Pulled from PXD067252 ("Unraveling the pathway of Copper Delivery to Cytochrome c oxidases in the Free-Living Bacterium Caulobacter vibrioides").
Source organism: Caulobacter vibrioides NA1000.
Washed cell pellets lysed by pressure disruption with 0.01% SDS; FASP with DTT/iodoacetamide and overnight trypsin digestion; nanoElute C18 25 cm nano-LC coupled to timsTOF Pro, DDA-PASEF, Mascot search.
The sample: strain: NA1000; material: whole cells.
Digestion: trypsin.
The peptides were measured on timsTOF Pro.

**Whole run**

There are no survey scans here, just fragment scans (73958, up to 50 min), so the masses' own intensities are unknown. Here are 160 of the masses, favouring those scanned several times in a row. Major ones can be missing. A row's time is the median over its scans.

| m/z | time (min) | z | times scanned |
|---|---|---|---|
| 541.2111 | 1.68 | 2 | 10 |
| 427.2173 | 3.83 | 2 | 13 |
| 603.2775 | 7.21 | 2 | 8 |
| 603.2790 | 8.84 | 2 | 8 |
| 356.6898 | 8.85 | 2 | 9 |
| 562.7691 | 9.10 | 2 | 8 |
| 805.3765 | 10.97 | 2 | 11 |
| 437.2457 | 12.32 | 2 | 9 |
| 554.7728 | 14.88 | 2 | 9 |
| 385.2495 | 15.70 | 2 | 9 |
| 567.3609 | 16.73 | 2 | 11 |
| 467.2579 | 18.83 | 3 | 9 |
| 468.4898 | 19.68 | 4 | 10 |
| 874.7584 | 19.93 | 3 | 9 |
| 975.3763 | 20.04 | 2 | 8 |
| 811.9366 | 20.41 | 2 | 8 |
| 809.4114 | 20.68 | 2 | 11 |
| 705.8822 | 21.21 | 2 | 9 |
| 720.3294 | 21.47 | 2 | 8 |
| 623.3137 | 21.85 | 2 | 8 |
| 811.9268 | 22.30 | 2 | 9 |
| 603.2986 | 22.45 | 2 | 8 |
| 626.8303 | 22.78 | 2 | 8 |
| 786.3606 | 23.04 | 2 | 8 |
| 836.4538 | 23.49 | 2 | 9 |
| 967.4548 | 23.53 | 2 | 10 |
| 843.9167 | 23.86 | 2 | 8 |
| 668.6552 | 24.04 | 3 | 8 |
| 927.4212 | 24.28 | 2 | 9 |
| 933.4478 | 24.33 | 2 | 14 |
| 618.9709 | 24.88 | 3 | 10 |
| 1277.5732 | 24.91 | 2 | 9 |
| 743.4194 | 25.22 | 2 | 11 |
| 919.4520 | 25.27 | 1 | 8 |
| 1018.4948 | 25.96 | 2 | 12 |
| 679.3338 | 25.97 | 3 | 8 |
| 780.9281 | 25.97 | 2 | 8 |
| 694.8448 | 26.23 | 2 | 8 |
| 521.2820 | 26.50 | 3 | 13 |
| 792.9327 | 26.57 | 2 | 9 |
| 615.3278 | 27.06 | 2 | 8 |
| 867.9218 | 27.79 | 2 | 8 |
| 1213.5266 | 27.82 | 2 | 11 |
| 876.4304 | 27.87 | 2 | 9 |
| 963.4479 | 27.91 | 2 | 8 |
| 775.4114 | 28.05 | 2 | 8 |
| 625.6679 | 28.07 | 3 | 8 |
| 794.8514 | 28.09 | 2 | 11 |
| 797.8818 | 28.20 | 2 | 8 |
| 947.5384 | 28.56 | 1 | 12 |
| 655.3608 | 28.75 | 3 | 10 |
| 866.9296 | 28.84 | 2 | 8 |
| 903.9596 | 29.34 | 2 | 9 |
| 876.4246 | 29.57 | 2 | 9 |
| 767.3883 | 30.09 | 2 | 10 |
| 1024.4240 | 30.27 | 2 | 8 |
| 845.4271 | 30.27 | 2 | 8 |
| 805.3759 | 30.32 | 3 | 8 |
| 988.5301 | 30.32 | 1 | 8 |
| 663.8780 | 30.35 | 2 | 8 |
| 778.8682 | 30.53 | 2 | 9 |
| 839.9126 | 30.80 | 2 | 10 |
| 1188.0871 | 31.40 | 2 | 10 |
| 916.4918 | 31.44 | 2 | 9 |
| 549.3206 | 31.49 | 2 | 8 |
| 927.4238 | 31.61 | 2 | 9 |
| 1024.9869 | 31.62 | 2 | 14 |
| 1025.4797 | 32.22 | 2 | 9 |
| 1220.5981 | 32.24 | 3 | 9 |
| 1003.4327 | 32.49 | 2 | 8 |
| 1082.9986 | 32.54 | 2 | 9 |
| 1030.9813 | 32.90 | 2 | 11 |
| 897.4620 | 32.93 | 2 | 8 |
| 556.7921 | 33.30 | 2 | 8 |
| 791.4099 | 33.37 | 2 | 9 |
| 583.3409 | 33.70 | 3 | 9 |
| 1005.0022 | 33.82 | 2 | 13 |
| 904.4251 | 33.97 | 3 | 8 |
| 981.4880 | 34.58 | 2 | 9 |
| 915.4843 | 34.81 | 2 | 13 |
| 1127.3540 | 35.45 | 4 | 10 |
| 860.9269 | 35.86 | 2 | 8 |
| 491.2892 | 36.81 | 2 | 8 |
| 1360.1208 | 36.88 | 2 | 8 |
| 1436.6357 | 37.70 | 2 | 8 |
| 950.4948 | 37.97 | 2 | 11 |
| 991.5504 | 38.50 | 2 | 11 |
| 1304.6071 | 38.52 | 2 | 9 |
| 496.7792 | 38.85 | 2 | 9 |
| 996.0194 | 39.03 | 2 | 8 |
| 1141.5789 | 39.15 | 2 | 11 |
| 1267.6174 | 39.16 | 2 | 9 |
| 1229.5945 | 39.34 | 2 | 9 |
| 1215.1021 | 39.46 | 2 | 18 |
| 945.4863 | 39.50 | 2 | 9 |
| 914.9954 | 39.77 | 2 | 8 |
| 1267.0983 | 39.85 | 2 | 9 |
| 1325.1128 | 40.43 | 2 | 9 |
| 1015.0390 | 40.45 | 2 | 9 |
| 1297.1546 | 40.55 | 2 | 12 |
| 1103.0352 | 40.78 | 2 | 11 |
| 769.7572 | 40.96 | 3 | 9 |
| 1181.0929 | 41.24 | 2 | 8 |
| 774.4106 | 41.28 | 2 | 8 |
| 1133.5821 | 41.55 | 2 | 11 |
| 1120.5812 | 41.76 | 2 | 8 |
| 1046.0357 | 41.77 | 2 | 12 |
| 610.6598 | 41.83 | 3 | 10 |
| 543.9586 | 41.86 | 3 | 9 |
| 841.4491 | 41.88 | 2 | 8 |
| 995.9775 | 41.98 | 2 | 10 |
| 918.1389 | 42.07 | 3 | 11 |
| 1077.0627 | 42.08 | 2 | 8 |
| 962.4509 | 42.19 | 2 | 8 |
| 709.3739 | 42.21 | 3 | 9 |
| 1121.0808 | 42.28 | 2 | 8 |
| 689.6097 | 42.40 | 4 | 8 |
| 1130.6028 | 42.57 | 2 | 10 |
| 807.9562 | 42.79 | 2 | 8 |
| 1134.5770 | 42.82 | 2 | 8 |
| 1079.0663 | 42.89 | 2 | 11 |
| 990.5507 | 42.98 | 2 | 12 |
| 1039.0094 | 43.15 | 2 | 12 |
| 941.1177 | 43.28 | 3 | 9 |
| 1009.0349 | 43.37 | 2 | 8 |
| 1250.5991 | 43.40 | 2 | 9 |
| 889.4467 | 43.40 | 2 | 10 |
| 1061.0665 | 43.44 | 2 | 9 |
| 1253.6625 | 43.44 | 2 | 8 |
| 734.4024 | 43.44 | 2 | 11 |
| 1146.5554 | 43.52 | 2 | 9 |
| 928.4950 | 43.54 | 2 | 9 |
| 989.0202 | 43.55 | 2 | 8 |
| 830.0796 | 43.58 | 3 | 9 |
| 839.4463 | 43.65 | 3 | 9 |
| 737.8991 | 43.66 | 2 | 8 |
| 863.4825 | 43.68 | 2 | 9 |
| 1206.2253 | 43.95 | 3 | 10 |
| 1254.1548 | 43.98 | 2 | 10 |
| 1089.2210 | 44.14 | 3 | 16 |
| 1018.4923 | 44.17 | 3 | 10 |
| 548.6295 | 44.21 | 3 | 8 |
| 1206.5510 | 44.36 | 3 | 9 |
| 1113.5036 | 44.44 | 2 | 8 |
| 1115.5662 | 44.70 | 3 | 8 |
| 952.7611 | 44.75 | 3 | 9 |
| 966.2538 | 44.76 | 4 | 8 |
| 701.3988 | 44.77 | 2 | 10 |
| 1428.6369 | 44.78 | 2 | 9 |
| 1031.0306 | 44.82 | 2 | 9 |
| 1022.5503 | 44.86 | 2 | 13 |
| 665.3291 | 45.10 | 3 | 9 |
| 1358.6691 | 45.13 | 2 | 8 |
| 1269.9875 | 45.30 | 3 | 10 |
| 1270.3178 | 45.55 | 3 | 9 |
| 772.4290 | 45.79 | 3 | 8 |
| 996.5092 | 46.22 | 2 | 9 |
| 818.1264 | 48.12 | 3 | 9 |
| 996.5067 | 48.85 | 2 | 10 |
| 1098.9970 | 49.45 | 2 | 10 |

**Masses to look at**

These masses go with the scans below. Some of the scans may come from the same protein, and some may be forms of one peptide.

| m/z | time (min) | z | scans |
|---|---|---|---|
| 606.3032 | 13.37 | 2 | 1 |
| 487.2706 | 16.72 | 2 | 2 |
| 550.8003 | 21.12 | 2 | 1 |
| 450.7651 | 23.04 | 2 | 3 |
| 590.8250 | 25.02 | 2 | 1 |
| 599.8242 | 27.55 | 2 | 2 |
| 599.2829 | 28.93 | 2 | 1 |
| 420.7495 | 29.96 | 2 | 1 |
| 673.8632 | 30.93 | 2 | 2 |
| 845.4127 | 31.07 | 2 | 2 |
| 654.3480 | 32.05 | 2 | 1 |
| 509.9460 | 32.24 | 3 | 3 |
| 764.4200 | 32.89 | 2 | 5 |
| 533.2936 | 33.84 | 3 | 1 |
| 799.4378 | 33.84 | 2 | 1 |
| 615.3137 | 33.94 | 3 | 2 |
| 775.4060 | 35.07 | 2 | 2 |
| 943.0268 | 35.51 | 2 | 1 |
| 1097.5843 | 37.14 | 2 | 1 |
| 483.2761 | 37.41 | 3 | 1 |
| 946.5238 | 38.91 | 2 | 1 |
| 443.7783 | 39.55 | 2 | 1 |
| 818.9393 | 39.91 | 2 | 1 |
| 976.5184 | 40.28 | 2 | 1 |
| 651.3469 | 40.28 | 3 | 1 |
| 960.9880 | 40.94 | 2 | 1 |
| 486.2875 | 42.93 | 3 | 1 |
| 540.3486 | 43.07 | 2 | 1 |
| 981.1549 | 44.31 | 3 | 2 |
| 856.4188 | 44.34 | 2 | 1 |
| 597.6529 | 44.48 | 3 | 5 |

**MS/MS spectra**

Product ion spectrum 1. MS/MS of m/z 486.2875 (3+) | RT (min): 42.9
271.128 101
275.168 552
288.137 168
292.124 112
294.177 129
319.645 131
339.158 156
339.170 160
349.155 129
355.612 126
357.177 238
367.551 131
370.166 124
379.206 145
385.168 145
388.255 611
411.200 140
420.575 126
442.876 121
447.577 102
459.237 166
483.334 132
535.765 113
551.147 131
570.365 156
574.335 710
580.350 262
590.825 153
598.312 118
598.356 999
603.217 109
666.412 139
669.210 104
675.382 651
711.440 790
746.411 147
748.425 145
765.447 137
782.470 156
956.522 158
Peptide call: KIQLDLATWLAGK
How sure: 0.99
Source protein: LptE superfamily protein (CCNA_03866, A0A0H3CG81)
Assigned peaks: y3 (275.168) | internal QLD (357.177) | y4 (388.255) | b4 (483.334) | a5 (570.365) | y5 (574.335) | b5-H2O (580.350) | b5 (598.356) | y6 (675.382) | b6 (711.440) | y7 (746.411) | b7-NH3 (765.447) | b7 (782.470) | y9-H2O (956.522)

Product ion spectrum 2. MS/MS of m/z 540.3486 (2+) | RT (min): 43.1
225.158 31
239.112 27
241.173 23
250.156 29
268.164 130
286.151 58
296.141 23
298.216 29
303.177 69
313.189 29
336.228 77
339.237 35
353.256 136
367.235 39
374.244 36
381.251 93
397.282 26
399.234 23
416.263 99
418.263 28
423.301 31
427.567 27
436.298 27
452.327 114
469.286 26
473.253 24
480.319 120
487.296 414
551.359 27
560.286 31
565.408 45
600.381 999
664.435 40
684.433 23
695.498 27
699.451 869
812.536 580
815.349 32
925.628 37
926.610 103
Peptide call: GPLLVIALAGR
How sure: 0.99
Source protein: ADP-heptose LPS heptosyltransferase (CCNA_01930, A0A0H3C9G5)
Assigned peaks: b3-H2O (250.156) | b3 (268.164) | y3-NH3 (286.151) | y3 (303.177) | internal ALAG (313.189) | a4 (353.256) | b4 (381.251) | internal LVIA (397.282) | y4-NH3 (399.234) | y4 (416.263) | b5 (480.319) | y5 (487.296) | y6 (600.381) | b7 (664.435) | y7 (699.451) | y8 (812.536) | y9 (925.628)

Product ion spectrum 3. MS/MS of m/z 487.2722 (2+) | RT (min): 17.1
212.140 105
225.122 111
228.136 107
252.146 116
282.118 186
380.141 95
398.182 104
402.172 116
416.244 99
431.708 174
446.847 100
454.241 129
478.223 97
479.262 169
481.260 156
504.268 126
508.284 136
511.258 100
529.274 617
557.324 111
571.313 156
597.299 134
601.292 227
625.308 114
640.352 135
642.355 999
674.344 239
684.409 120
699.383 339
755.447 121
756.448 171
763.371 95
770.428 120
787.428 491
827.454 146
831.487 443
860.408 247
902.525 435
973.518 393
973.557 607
Peptide call: unknown

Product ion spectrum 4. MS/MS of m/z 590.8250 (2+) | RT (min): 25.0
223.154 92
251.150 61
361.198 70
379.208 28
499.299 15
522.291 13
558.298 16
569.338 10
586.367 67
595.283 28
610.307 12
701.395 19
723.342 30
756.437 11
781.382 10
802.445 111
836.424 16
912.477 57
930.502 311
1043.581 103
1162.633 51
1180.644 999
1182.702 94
Peptide call: HIQTDQLLGR
How sure: 0.99
Source protein: Ribosome maturation factor RimM (rimM, Q9A2B4)
Assigned peaks: a2 (223.154) | b2 (251.150) | b3-H2O (361.198) | b3 (379.208) | y9(2+) (522.291) | y5-NH3 (569.338) | y5 (586.367) | b5 (595.283) | y6 (701.395) | b6 (723.342) | y7 (802.445) | b7 (836.424) | y8 (930.502) | y9 (1043.581) | precursor (1180.644)

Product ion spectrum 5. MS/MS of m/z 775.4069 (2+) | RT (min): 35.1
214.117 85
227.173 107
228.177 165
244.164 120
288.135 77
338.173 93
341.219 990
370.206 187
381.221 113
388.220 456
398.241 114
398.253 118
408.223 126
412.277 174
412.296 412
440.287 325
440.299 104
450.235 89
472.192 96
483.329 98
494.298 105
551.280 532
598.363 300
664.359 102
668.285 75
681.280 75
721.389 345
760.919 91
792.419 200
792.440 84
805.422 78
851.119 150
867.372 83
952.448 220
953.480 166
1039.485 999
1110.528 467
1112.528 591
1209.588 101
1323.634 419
Peptide call: LINVASC[Carbamidomethyl]AGLYGSPK
How sure: 0.99
Source protein: SDR family dehydrogenase, group 9 (CCNA_03061, A0A0H3CC91)
Assigned peaks: internal NV (214.117) | b2 (227.173) | y2 (244.164) | b3 (341.219) | y4-H2O (370.206) | y4 (388.220) | internal INVA (398.241) | b4 (440.287) | b5-NH3 (494.298) | y5 (551.280) | b6 (598.363) | y6 (664.359) | y7 (721.389) | y8 (792.419) | y9 (952.448) | y10 (1039.485) | y11 (1110.528) | y12 (1209.588) | y13 (1323.634)

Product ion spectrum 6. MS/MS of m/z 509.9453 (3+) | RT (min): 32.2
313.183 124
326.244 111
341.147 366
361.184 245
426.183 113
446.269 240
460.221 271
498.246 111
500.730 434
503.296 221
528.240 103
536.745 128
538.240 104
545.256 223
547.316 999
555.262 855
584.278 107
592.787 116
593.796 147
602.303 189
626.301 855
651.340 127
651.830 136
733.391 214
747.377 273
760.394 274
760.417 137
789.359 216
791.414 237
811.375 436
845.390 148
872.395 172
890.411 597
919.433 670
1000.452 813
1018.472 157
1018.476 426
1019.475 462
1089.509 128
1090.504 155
Peptide call: LLVLAQTYAGHADR
How sure: 0.99
Source protein: Uncharacterized protein (CCNA_01260, A0A0H3C639)
Assigned peaks: b3 (326.244) | y3 (361.184) | y4 (498.246) | y9-H2O(2+) (500.730) | y10-NH3(2+) (536.745) | y5-NH3 (538.240) | y10(2+) (545.256) | y5 (555.262) | y11-H2O(2+) (592.787) | y6 (626.301) | y12(2+) (651.340) | y7 (789.359) | y8-H2O (872.395) | y8 (890.411) | y9-H2O (1000.452) | y9 (1018.472) | y10 (1089.509) | y10 isotope (1090.504)

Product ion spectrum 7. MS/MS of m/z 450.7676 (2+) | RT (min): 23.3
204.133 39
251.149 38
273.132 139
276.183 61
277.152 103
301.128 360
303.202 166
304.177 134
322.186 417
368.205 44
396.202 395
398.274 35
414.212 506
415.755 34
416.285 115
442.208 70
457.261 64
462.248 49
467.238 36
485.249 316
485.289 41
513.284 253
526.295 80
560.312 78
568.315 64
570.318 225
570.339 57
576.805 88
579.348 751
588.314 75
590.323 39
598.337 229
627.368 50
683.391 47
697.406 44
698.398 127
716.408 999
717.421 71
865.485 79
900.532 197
Peptide call: ALHYLVGK
How sure: 0.99
Source protein: SDR family dehydrogenase, group 9 (CCNA_03061, A0A0H3CC91)
Assigned peaks: y2 (204.133) | internal LH (251.149) | internal HY-CO (273.132) | internal YL (277.152) | internal HY (301.128) | y3 (303.202) | b3-H2O (304.177) | b3 (322.186) | y4-H2O (398.274) | internal LHY (414.212) | y4 (416.285) | b4-H2O (467.238) | b4 (485.249) | internal HYLV (513.284) | a5 (570.339) | y5 (579.348) | b5 (598.337) | b6 (697.406) | y6 (716.408) | precursor (900.532)

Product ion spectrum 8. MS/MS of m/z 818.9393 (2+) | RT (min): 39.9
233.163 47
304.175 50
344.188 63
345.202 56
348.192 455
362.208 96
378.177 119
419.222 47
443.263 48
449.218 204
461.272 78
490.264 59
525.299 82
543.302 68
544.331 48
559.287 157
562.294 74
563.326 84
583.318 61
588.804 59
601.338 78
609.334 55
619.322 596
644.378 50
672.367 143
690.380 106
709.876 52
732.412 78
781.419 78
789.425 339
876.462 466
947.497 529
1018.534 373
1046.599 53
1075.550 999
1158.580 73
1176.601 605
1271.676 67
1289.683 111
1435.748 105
Peptide call: SIFITGAASGIGLAC[Carbamidomethyl]AK
How sure: 0.99
Source protein: SDR family dehydrogenase, group 9 (CCNA_03061, A0A0H3CC91)
Assigned peaks: b3 (348.192) | internal FIT (362.208) | y3 (378.177) | b4-H2O (443.263) | y4 (449.218) | b4 (461.272) | y5 (562.294) | y13(2+) (588.804) | b6-H2O (601.338) | y6 (619.322) | b7-H2O (672.367) | b7 (690.380) | y15-H2O(2+) (709.876) | y7 (732.412) | y8 (789.425) | y9 (876.462) | y10 (947.497) | y11 (1018.534) | y12 (1075.550) | y13-H2O (1158.580) | y13 (1176.601) | y14-H2O (1271.676) | y14 (1289.683)

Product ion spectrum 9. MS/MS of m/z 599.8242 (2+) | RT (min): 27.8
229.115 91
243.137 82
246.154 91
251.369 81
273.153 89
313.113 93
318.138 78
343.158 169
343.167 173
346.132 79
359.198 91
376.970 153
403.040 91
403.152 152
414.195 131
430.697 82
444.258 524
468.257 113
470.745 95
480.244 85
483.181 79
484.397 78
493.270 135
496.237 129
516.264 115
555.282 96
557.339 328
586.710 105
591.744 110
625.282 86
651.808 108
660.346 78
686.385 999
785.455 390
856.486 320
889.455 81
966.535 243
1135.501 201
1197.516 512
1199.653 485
Peptide call: VDQAVEIPTAR
How sure: 0.99
Source protein: DegQ-family trypsin-like serine prototease (CCNA_00738, A0A0H3C5F5)
Assigned peaks: y2 (246.154) | b3 (343.158) | b4 (414.195) | y4 (444.258) | b5-NH3 (496.237) | y5 (557.339) | b6-NH3 (625.282) | y6 (686.385) | y7 (785.455) | y8 (856.486) | y9-H2O (966.535)

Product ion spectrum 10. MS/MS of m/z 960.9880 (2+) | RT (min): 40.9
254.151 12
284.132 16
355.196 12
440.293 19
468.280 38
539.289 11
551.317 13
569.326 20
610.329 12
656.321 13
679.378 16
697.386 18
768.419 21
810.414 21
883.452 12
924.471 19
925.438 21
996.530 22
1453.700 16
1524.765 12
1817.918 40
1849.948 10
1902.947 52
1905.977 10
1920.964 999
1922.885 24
Peptide call: TPVGLTQADIDAEAAALAHG
How sure: 0.99
Source protein: Isoaspartyl peptidase (CCNA_00612, A0A0H3C7D4)
Assigned peaks: y3 (284.132) | b4 (355.196) | b5 (468.280) | y6 (539.289) | b6-H2O (551.317) | b6 (569.326) | y7 (610.329) | b7-H2O (679.378) | b7 (697.386) | b8 (768.419) | y9 (810.414) | b9 (883.452) | y10 (925.438) | b10 (996.530) | b15 (1453.700) | b16 (1524.765) | precursor (1920.964)

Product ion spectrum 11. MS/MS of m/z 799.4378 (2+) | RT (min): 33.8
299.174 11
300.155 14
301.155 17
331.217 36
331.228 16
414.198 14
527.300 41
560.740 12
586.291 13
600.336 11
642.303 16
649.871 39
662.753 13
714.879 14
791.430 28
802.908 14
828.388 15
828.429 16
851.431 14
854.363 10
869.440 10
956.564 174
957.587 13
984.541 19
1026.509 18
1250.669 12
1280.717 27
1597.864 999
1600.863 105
Peptide call: IGELGGDGGLIAVDRR
How sure: 0.90
Source protein: Isoaspartyl peptidase (CCNA_00612, A0A0H3C7D4)
Assigned peaks: b3 (300.155) | y2 (331.217) | y4-H2O (527.300) | b7 (642.303) | y13(2+) (649.871) | b10-H2O (851.431) | b10 (869.440) | y9 (956.564) | y13-H2O (1280.717) | precursor (1597.864)

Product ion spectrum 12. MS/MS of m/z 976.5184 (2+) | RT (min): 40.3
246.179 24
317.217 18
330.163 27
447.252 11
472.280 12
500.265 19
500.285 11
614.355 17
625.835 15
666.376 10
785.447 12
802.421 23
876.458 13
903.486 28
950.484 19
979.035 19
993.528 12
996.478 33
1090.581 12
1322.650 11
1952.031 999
Peptide call: VTELGIAEHVTGDIAEAVK
How sure: 0.90
Source protein: prephenate dehydrogenase (CCNA_02307, A0A0H3CA35)
Assigned peaks: y2 (246.179) | y3 (317.217) | b3 (330.163) | b5 (500.265) | b7-H2O (666.376) | y8 (802.421) | y17(2+) (876.458) | y9 (903.486) | b9 (950.484) | b13 (1322.650)

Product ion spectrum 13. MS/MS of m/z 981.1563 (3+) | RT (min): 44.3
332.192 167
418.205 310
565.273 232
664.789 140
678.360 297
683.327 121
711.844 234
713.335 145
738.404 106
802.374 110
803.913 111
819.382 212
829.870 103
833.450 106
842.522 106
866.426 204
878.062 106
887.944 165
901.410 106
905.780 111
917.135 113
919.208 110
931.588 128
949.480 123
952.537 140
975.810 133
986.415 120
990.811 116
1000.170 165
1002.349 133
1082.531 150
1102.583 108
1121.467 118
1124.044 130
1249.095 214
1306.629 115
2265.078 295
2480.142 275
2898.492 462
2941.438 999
Peptide call: IFAIPGHPIAGTEQSGPDAGFAELFENR
How sure: 0.90
Source protein: prephenate dehydrogenase (CCNA_02307, A0A0H3CA35)
Assigned peaks: y3 (418.205) | y4 (565.273) | y5 (678.360) | y12(2+) (683.327) | y13(2+) (711.844) | y15(2+) (819.382) | y9 (1082.531) | b23-NH3(2+) (1124.044) | y24(2+) (1249.095) | y24-NH3 (2480.142) | precursor (2941.438)

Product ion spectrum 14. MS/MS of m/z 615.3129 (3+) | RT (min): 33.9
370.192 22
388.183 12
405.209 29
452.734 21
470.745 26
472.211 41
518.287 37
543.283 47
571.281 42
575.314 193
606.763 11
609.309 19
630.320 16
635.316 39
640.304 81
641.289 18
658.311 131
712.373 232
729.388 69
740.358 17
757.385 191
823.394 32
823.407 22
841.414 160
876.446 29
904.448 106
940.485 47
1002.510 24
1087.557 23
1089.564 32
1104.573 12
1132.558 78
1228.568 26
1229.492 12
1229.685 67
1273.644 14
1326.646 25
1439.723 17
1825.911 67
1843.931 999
Peptide call: RDEAVSVFVEHGLTER
How sure: 0.99
Source protein: Uncharacterized protein (CCNA_01260, A0A0H3C639)
Assigned peaks: b7-H2O(2+) (370.192) | y3-NH3 (388.183) | y3 (405.209) | b8(2+) (452.734) | y8(2+) (470.745) | b4 (472.211) | y4 (518.287) | b5 (571.281) | y5 (575.314) | precursor-H2O(3+) (609.309) | a6 (630.320) | b11(2+) (635.316) | b6-H2O (640.304) | b6-NH3 (641.289) | b6 (658.311) | y6 (712.373) | a7 (729.388) | b7-NH3 (740.358) | b7 (757.385) | y7-H2O (823.407) | y7 (841.414) | b8 (904.448) | y8 (940.485) | y9 (1087.557) | a10 (1104.573) | b10 (1132.558) | y11 (1273.644) | b12 (1326.646) | b13 (1439.723) | precursor (1843.931)

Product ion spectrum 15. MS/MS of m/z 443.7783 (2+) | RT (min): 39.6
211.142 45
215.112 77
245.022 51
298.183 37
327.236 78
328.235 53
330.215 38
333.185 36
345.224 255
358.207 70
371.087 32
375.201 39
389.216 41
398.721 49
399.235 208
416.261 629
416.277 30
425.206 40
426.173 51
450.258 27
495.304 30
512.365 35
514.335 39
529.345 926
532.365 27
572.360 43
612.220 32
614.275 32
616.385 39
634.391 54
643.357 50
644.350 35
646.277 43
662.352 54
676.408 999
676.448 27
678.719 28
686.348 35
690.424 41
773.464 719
Peptide call: LPFIAGLR
How sure: 0.99
Source protein: ADP-heptose LPS heptosyltransferase (CCNA_01930, A0A0H3C9G5)
Assigned peaks: b2 (211.142) | a3 (330.215) | y3 (345.224) | b3 (358.207) | internal FIAG (389.216) | y4-NH3 (399.235) | y4 (416.261) | y5 (529.345) | y6 (676.408) | y7 (773.464)

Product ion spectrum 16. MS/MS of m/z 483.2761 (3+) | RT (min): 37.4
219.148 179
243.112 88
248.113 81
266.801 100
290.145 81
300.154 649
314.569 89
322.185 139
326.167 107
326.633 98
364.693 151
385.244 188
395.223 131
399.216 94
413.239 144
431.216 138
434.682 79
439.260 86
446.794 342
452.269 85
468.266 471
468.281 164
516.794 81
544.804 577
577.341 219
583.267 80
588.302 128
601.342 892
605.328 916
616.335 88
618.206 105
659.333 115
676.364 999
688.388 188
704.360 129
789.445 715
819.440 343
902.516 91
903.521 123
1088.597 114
Peptide call: FVIGELLAHGHVR
How sure: 0.99
Source protein: DegQ-family trypsin-like serine prototease (CCNA_00738, A0A0H3C5F5)
Assigned peaks: a2 (219.148) | internal IGE (300.154) | internal LAH (322.185) | y7(2+) (395.223) | internal IGEL (413.239) | internal HGHV (431.216) | y4 (468.266) | y10(2+) (544.804) | y5-NH3 (588.302) | y11(2+) (601.342) | y5 (605.328) | y6-NH3 (659.333) | y6 (676.364) | y7 (789.445) | y8 (902.516) | y10 (1088.597)

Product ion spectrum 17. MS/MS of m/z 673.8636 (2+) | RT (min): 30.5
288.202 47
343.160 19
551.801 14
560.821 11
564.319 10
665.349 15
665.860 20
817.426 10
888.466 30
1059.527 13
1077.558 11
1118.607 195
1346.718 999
Peptide call: LDNVANRFELR
How sure: 0.90
Source protein: LptE superfamily protein (CCNA_03866, A0A0H3CG81)
Assigned peaks: y2 (288.202) | b3 (343.160) | y4 (564.319) | precursor-NH3(2+) (665.349) | y6-NH3 (817.426) | y7-NH3 (888.466) | b9 (1059.527) | y9 (1118.607) | precursor (1346.718)

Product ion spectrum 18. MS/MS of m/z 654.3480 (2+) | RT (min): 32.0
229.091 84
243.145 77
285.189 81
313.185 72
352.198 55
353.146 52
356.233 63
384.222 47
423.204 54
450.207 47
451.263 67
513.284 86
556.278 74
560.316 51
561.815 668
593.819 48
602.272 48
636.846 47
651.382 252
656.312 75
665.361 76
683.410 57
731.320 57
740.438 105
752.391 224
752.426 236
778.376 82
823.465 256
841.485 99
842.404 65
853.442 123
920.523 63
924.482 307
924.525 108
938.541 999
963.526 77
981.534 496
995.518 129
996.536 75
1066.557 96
Peptide call: GALAAATSTGGVFGK
How sure: 0.90
Source protein: Isoaspartyl peptidase (CCNA_00612, A0A0H3C7D4)
Assigned peaks: b4 (313.185) | b5 (384.222) | y7 (665.361) | y8 (752.391) | y9 (853.442) | y10 (924.482) | y11 (995.518) | y12 (1066.557)
Probably mixed in: NGGVGTATSLYIR [z=2] - b3 (229.091) | y3 (451.263) | y5 (651.382) | y6 (752.426) | y7 (823.465) | y9 (981.534)

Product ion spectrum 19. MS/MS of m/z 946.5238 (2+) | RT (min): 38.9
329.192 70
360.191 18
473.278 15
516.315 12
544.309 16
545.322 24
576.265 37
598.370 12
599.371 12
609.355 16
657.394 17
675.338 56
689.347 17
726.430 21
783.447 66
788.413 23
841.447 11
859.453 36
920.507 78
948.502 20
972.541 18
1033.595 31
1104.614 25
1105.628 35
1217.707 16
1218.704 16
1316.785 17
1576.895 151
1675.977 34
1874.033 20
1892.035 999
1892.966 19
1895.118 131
Peptide call: TDVPYVIALHGGAGVIPGR
How sure: 0.99
Source protein: Isoaspartyl peptidase (CCNA_00612, A0A0H3C7D4)
Assigned peaks: y3 (329.192) | internal VPY (360.191) | internal PYVI (473.278) | y12-NH3(2+) (544.309) | b5 (576.265) | y6 (598.370) | y13(2+) (609.355) | internal PYVIAL (657.394) | b6 (675.338) | y8 (726.430) | y9 (783.447) | b7 (788.413) | b8-H2O (841.447) | b8 (859.453) | y10 (920.507) | b9 (972.541) | y11 (1033.595) | y12 (1104.614) | y13 (1217.707) | y13 isotope (1218.704) | y14 (1316.785) | y16 (1576.895) | y17 (1675.977) | precursor (1892.035)

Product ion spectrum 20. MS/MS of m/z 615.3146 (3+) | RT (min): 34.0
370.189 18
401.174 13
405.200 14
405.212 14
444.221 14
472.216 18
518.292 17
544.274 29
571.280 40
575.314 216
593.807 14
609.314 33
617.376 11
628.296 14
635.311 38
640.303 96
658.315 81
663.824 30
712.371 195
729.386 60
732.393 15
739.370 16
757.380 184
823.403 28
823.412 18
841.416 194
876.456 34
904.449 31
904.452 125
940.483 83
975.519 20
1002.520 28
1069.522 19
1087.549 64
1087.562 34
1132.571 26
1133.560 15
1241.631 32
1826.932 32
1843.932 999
Same precursor as scan 14 and at about the same time. Recurring here: that scan's b11(2+), y3, y4, y5, y6, y7, y8 and y9.
Peptide call: RDEAVSVFVEHGLTER
How sure: 0.99
Source protein: Uncharacterized protein (CCNA_01260, A0A0H3C639)
Assigned peaks: b7-H2O(2+) (370.189) | b3 (401.174) | y3 (405.212) | b8-NH3(2+) (444.221) | b4 (472.216) | y4 (518.292) | y9(2+) (544.274) | b5 (571.280) | y5 (575.314) | y10(2+) (593.807) | precursor-H2O(3+) (609.314) | b11(2+) (635.311) | b6-H2O (640.303) | b6 (658.315) | b12(2+) (663.824) | y6 (712.371) | a7 (729.386) | b7-H2O (739.370) | b7 (757.380) | y7-H2O (823.403) | y7 (841.416) | a8 (876.456) | b8 (904.452) | y8 (940.483) | y9 (1087.549) | b10 (1132.571) | precursor (1843.932)

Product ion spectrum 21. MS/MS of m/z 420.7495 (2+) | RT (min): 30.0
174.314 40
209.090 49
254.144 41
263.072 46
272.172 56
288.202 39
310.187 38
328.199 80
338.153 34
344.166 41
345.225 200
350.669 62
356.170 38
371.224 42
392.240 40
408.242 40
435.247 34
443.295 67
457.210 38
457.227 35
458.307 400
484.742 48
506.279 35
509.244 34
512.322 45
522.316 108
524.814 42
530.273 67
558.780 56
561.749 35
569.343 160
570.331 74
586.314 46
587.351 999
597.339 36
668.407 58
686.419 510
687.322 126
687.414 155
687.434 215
Peptide call: GPVELGLR
How sure: 0.99
Source protein: Uncharacterized protein (CCNA_01260, A0A0H3C639)
Assigned peaks: y2 (288.202) | y3-NH3 (328.199) | y3 (345.225) | y7(2+) (392.240) | y4 (458.307) | y5-H2O (569.343) | y5-NH3 (570.331) | y5 (587.351) | y6-H2O (668.407) | y6 (686.419)

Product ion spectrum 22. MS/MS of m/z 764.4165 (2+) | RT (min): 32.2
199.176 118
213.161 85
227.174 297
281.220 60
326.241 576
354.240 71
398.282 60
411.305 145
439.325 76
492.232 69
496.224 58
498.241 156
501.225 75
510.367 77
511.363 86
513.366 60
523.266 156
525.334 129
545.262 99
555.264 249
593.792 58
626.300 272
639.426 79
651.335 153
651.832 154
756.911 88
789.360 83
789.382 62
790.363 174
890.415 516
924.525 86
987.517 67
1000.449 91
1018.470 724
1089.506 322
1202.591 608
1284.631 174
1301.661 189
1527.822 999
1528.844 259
Same neutral mass as scan 6, at another charge and at about the same time. Shared peaks include that scan's y5, y6, y7, y8, y9, y10, y10(2+) and y12(2+).
Peptide call: LLVLAQTYAGHADR
How sure: 0.99
Source protein: Uncharacterized protein (CCNA_01260, A0A0H3C639)
Assigned peaks: internal LV (213.161) | b2 (227.174) | b3 (326.241) | b4 (439.325) | y4 (498.241) | y9-NH3(2+) (501.225) | b5 (510.367) | y10(2+) (545.262) | y5 (555.264) | y6 (626.300) | y12(2+) (651.335) | y12(2+) isotope (651.832) | y7 (789.360) | y8 (890.415) | y9-H2O (1000.449) | y9 (1018.470) | y10 (1089.506) | y11 (1202.591) | y12-NH3 (1284.631) | y12 (1301.661) | precursor (1527.822)

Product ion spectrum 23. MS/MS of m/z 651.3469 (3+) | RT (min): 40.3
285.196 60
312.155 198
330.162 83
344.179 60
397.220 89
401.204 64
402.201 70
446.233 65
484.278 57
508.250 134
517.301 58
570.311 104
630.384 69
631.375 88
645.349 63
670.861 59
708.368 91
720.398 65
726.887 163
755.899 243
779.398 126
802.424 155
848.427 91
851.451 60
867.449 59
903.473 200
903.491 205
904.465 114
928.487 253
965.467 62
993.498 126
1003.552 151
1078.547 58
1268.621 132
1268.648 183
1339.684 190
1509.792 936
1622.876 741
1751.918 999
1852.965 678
The same neutral mass as scan 12, at another charge and at about the same time. Shared peaks include scan 12's b3, y8 and y9.
Peptide call: VTELGIAEHVTGDIAEAVK
How sure: 0.99
Source protein: prephenate dehydrogenase (CCNA_02307, A0A0H3CA35)
Assigned peaks: b3-H2O (312.155) | b3 (330.162) | internal TEL (344.179) | internal TELG (401.204) | y5 (517.301) | y11(2+) (570.311) | y6 (630.384) | precursor-H2O(3+) (645.349) | y14(2+) (726.887) | y8 (802.424) | y17-H2O(2+) (867.449) | y9 (903.473) | y12 (1268.648) | y13 (1339.684) | y15 (1509.792) | y16 (1622.876) | y17 (1751.918) | y18 (1852.965)

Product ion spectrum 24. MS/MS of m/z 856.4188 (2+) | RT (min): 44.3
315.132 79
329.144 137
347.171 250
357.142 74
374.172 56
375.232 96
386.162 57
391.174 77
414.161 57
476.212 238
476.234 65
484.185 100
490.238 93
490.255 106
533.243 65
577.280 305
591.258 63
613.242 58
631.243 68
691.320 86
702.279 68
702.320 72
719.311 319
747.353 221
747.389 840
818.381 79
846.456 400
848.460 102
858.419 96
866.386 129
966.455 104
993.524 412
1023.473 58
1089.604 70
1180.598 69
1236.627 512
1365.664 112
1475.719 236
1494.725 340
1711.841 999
Peptide call: FAQEGWFVGLSDIDK
How sure: 0.99
Source protein: SDR family dehydrogenase, group 9 (CCNA_03061, A0A0H3CC91)
Assigned peaks: internal QEG (315.132) | internal AQE (329.144) | b3 (347.171) | internal GWF (391.174) | b4 (476.212) | y4 (490.255) | b5 (533.243) | y5 (577.280) | a6 (691.320) | b6-NH3 (702.279) | b6 (719.311) | y13(2+) (747.353) | y7 (747.389) | y8 (846.456) | b7 (866.386) | y9 (993.524) | y11 (1236.627) | y12 (1365.664) | y13-H2O (1475.719) | precursor (1711.841)

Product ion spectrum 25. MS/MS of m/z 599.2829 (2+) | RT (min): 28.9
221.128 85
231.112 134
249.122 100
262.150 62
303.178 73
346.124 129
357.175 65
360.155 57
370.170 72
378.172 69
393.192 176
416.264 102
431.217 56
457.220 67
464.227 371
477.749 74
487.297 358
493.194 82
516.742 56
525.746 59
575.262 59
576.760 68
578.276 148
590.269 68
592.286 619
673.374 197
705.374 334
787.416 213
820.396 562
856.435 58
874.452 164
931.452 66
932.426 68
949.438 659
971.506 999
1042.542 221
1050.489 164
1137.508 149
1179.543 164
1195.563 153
Peptide call: FTEDLQAMSR
How sure: 0.99
Source protein: prephenate dehydrogenase (CCNA_02307, A0A0H3CA35)
Assigned peaks: a2 (221.128) | b2-H2O (231.112) | b2 (249.122) | y2 (262.150) | internal TED (346.124) | internal DLQ (357.175) | b3-H2O (360.155) | y3 (393.192) | y4 (464.227) | b4 (493.194) | y9-H2O(2+) (516.742) | y9(2+) (525.746) | y5-NH3 (575.262) | precursor-H2O(2+) (590.269) | y5 (592.286) | y6 (705.374) | y7 (820.396) | y8 (949.438) | y9 (1050.489)

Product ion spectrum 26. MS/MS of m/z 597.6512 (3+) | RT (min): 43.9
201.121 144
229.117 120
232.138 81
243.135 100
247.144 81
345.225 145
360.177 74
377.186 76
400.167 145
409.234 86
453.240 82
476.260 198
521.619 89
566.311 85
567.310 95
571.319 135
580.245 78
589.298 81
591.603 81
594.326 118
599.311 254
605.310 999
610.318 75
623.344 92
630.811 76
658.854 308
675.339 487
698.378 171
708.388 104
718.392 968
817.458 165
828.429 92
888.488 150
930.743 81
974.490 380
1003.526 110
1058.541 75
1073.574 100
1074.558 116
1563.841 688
Peptide call: DIFVANKDAVLEMLGR
How sure: 0.99
Source protein: prephenate dehydrogenase (CCNA_02307, A0A0H3CA35)
Assigned peaks: a2 (201.121) | b2 (229.117) | y2 (232.138) | internal LE (243.135) | internal FV (247.144) | y3 (345.225) | y7(2+) (409.234) | y4 (476.260) | y14(3+) (521.619) | y10(2+) (566.311) | y5 (605.310) | y11(2+) (623.344) | y12(2+) (658.854) | y13(2+) (708.388) | y6 (718.392) | y7 (817.458) | y8 (888.488) | b9 (974.490) | y9 (1003.526) | b10 (1073.574)

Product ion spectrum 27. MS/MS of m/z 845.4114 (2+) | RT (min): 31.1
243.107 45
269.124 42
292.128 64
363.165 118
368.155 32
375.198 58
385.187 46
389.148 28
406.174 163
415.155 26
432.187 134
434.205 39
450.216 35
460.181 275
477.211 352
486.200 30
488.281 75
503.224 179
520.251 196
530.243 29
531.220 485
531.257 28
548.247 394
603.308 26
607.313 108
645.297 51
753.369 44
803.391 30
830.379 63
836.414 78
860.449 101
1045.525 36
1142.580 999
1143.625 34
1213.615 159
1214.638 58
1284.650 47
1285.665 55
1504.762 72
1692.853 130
Peptide call: NAGYAAPGQGSLDLEAR
How sure: 0.99
Source protein: Uncharacterized protein (CCNA_01260, A0A0H3C639)
Assigned peaks: b3 (243.107) | internal AGY (292.128) | internal AGYA (363.165) | y3 (375.198) | b4-NH3 (389.148) | b4 (406.174) | b5-NH3 (460.181) | b5 (477.211) | y4 (488.281) | a6 (520.251) | b6-H2O (530.243) | b6-NH3 (531.220) | b6 (548.247) | y5 (603.308) | y12(2+) (607.313) | b7 (645.297) | b9 (830.379) | precursor-H2O(2+) (836.414) | y8 (860.449) | y10 (1045.525) | y11 (1142.580) | y12 (1213.615) | y13 (1284.650) | y15 (1504.762)

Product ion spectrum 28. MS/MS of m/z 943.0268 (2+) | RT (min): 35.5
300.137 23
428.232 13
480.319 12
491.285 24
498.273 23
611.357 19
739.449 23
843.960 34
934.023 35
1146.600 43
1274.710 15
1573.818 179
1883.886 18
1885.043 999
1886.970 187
Peptide call: VVIPAMKPGATLTDVGSTK
How sure: 0.90
Source protein: prephenate dehydrogenase (CCNA_02307, A0A0H3CA35)
Assigned peaks: internal PAM (300.137) | internal PAMK (428.232) | b5 (480.319) | y5 (491.285) | b6 (611.357) | b7 (739.449) | y17(2+) (843.960) | precursor-H2O(2+) (934.023) | y12 (1146.600) | y13 (1274.710) | y16 (1573.818) | precursor (1885.043)

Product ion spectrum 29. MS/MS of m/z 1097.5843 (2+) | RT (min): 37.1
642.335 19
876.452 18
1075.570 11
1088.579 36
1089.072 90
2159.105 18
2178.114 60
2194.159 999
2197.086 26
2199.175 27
Peptide call: QVLEATPHVLLAGEGASQFAR
How sure: 0.60
Source protein: Isoaspartyl peptidase (CCNA_00612, A0A0H3C7D4), if the peptide is right
Assigned peaks: b6 (642.335) | b8 (876.452) | precursor-H2O(2+) (1088.579) | precursor-NH3(2+) (1089.072) | precursor (2194.159)

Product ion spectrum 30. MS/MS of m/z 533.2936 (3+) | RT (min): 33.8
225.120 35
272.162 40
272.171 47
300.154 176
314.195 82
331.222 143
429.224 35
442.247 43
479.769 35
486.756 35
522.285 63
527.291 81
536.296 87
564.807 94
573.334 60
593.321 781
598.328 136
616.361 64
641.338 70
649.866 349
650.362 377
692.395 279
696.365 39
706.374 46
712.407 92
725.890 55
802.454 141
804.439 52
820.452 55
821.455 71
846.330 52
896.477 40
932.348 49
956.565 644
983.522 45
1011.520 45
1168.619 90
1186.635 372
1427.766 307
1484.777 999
Same neutral mass as scan 11, in a different charge state and at about the same time. Shared peaks include that scan's b3, y2, y9 and y13(2+).
Peptide call: IGELGGDGGLIAVDRR
How sure: 0.99
Source protein: Isoaspartyl peptidase (CCNA_00612, A0A0H3C7D4)
Assigned peaks: a3 (272.162) | b3 (300.154) | y2-NH3 (314.195) | y2 (331.222) | y3-NH3 (429.224) | b6 (527.291) | y10(2+) (536.296) | y11(2+) (564.807) | y12(2+) (593.321) | y5 (616.361) | y13-NH3(2+) (641.338) | y13(2+) (649.866) | y13(2+) isotope (650.362) | y6-NH3 (712.407) | y9 (956.565) | y12-NH3 (1168.619) | y14 (1427.766) | y15 (1484.777)

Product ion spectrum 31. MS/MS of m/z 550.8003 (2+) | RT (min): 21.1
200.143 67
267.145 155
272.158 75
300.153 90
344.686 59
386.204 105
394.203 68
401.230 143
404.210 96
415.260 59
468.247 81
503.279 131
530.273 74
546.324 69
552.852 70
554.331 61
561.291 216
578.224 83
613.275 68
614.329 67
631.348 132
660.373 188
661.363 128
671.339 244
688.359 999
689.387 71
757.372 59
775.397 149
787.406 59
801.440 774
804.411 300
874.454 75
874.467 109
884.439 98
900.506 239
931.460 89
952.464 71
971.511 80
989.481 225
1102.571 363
Peptide call: AEVIGQVQEK
How sure: 0.99
Source protein: Alkaline phosphatase (CCNA_01636, A0A0H3C7W8)
Assigned peaks: a3 (272.158) | b3 (300.153) | y6(2+) (344.686) | y3-H2O (386.204) | y7(2+) (401.230) | y3 (404.210) | y4 (503.279) | y6-NH3 (671.339) | y6 (688.359) | y7 (801.440) | y8 (900.506)

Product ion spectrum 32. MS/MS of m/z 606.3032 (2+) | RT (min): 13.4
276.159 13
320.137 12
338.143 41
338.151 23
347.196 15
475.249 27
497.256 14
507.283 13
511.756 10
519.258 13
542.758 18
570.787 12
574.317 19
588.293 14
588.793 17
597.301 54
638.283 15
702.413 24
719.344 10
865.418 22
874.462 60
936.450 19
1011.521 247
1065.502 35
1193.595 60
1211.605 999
Peptide call: none found

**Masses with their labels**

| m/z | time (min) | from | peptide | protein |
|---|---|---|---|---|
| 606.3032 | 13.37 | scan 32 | unassigned | - |
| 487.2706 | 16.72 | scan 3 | unassigned | - |
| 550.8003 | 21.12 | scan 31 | AEVIGQVQEK | Alkaline phosphatase (A0A0H3C7W8) |
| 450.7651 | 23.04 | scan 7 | ALHYLVGK | SDR family dehydrogenase, group 9 (A0A0H3CC91) |
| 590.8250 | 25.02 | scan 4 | HIQTDQLLGR | rimM |
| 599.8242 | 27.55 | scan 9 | VDQAVEIPTAR | DegQ-family trypsin-like serine prototease (A0A0H3C5F5) |
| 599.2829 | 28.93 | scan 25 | FTEDLQAMSR | prephenate dehydrogenase (A0A0H3CA35) |
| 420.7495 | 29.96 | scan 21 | GPVELGLR | Uncharacterized protein (A0A0H3C639) |
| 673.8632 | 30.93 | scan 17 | LDNVANRFELR | LptE superfamily protein (A0A0H3CG81) |
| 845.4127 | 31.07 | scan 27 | NAGYAAPGQGSLDLEAR | Uncharacterized protein (A0A0H3C639) |
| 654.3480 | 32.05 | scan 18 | GALAAATSTGGVFGK | Isoaspartyl peptidase (A0A0H3C7D4) |
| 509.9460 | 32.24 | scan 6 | LLVLAQTYAGHADR | Uncharacterized protein (A0A0H3C639) |
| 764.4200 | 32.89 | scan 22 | LLVLAQTYAGHADR | Uncharacterized protein (A0A0H3C639) |
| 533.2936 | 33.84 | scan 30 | IGELGGDGGLIAVDRR | Isoaspartyl peptidase (A0A0H3C7D4) |
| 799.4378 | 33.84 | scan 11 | IGELGGDGGLIAVDRR | Isoaspartyl peptidase (A0A0H3C7D4) |
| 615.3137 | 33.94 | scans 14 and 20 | RDEAVSVFVEHGLTER | Uncharacterized protein (A0A0H3C639) |
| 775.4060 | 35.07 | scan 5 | LINVASC[Carbamidomethyl]AGLYGSPK | SDR family dehydrogenase, group 9 (A0A0H3CC91) |
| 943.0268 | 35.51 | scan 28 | VVIPAMKPGATLTDVGSTK | prephenate dehydrogenase (A0A0H3CA35) |
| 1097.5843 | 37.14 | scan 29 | QVLEATPHVLLAGEGASQFAR (uncertain) | Isoaspartyl peptidase (A0A0H3C7D4), if the peptide is right |
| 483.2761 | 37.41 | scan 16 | FVIGELLAHGHVR | DegQ-family trypsin-like serine prototease (A0A0H3C5F5) |
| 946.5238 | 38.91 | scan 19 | TDVPYVIALHGGAGVIPGR | Isoaspartyl peptidase (A0A0H3C7D4) |
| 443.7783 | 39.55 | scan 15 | LPFIAGLR | ADP-heptose LPS heptosyltransferase (A0A0H3C9G5) |
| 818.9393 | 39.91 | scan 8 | SIFITGAASGIGLAC[Carbamidomethyl]AK | SDR family dehydrogenase, group 9 (A0A0H3CC91) |
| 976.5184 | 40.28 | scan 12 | VTELGIAEHVTGDIAEAVK | prephenate dehydrogenase (A0A0H3CA35) |
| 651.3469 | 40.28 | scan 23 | VTELGIAEHVTGDIAEAVK | prephenate dehydrogenase (A0A0H3CA35) |
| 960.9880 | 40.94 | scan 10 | TPVGLTQADIDAEAAALAHG | Isoaspartyl peptidase (A0A0H3C7D4) |
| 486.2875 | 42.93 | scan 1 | KIQLDLATWLAGK | LptE superfamily protein (A0A0H3CG81) |
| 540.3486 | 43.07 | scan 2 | GPLLVIALAGR | ADP-heptose LPS heptosyltransferase (A0A0H3C9G5) |
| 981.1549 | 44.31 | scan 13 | IFAIPGHPIAGTEQSGPDAGFAELFENR | prephenate dehydrogenase (A0A0H3CA35) |
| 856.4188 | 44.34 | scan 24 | FAQEGWFVGLSDIDK | SDR family dehydrogenase, group 9 (A0A0H3CC91) |
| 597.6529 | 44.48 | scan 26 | DIFVANKDAVLEMLGR | prephenate dehydrogenase (A0A0H3CA35) |

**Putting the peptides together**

- Scans 1 and 17: 2 peptides of LptE superfamily protein (CCNA_03866, A0A0H3CG81). These scans cover residues 87-97 and 151-163 of its 166 residues.
- Scans 2 and 15: 2 peptides of ADP-heptose LPS heptosyltransferase (CCNA_01930, A0A0H3C9G5). These scans cover residues 21-28 and 239-249 of its 323 residues.
- Scans 5, 7, 8 and 24: 4 peptides of SDR family dehydrogenase, group 9 (CCNA_03061, A0A0H3CC91). These scans cover residues 17-33, 35-49, 144-158 and 240-247 of its 273 residues.
- Scans 6, 14, 20, 21, 22 and 27: 4 peptides of Uncharacterized protein (CCNA_01260, A0A0H3C639). These scans cover residues 54-69, 92-99, 124-140 and 186-199 of its 249 residues.
- Scans 9 and 16: 2 peptides of DegQ-family trypsin-like serine prototease (CCNA_00738, A0A0H3C5F5). These scans cover residues 142-152 and 249-261 of its 363 residues.
- Scans 10, 11, 18, 19 and 30: 4 peptides of Isoaspartyl peptidase (CCNA_00612, A0A0H3C7D4). These scans cover residues 2-20, 145-164, 175-189 and 252-267 of its 294 residues. Scan 29 may belong here too.
- Scans 12, 13, 23, 25, 26 and 28: 5 peptides of prephenate dehydrogenase (CCNA_02307, A0A0H3CA35). These scans cover residues 49-67, 87-105, 120-147 and 244-269 of its 312 residues.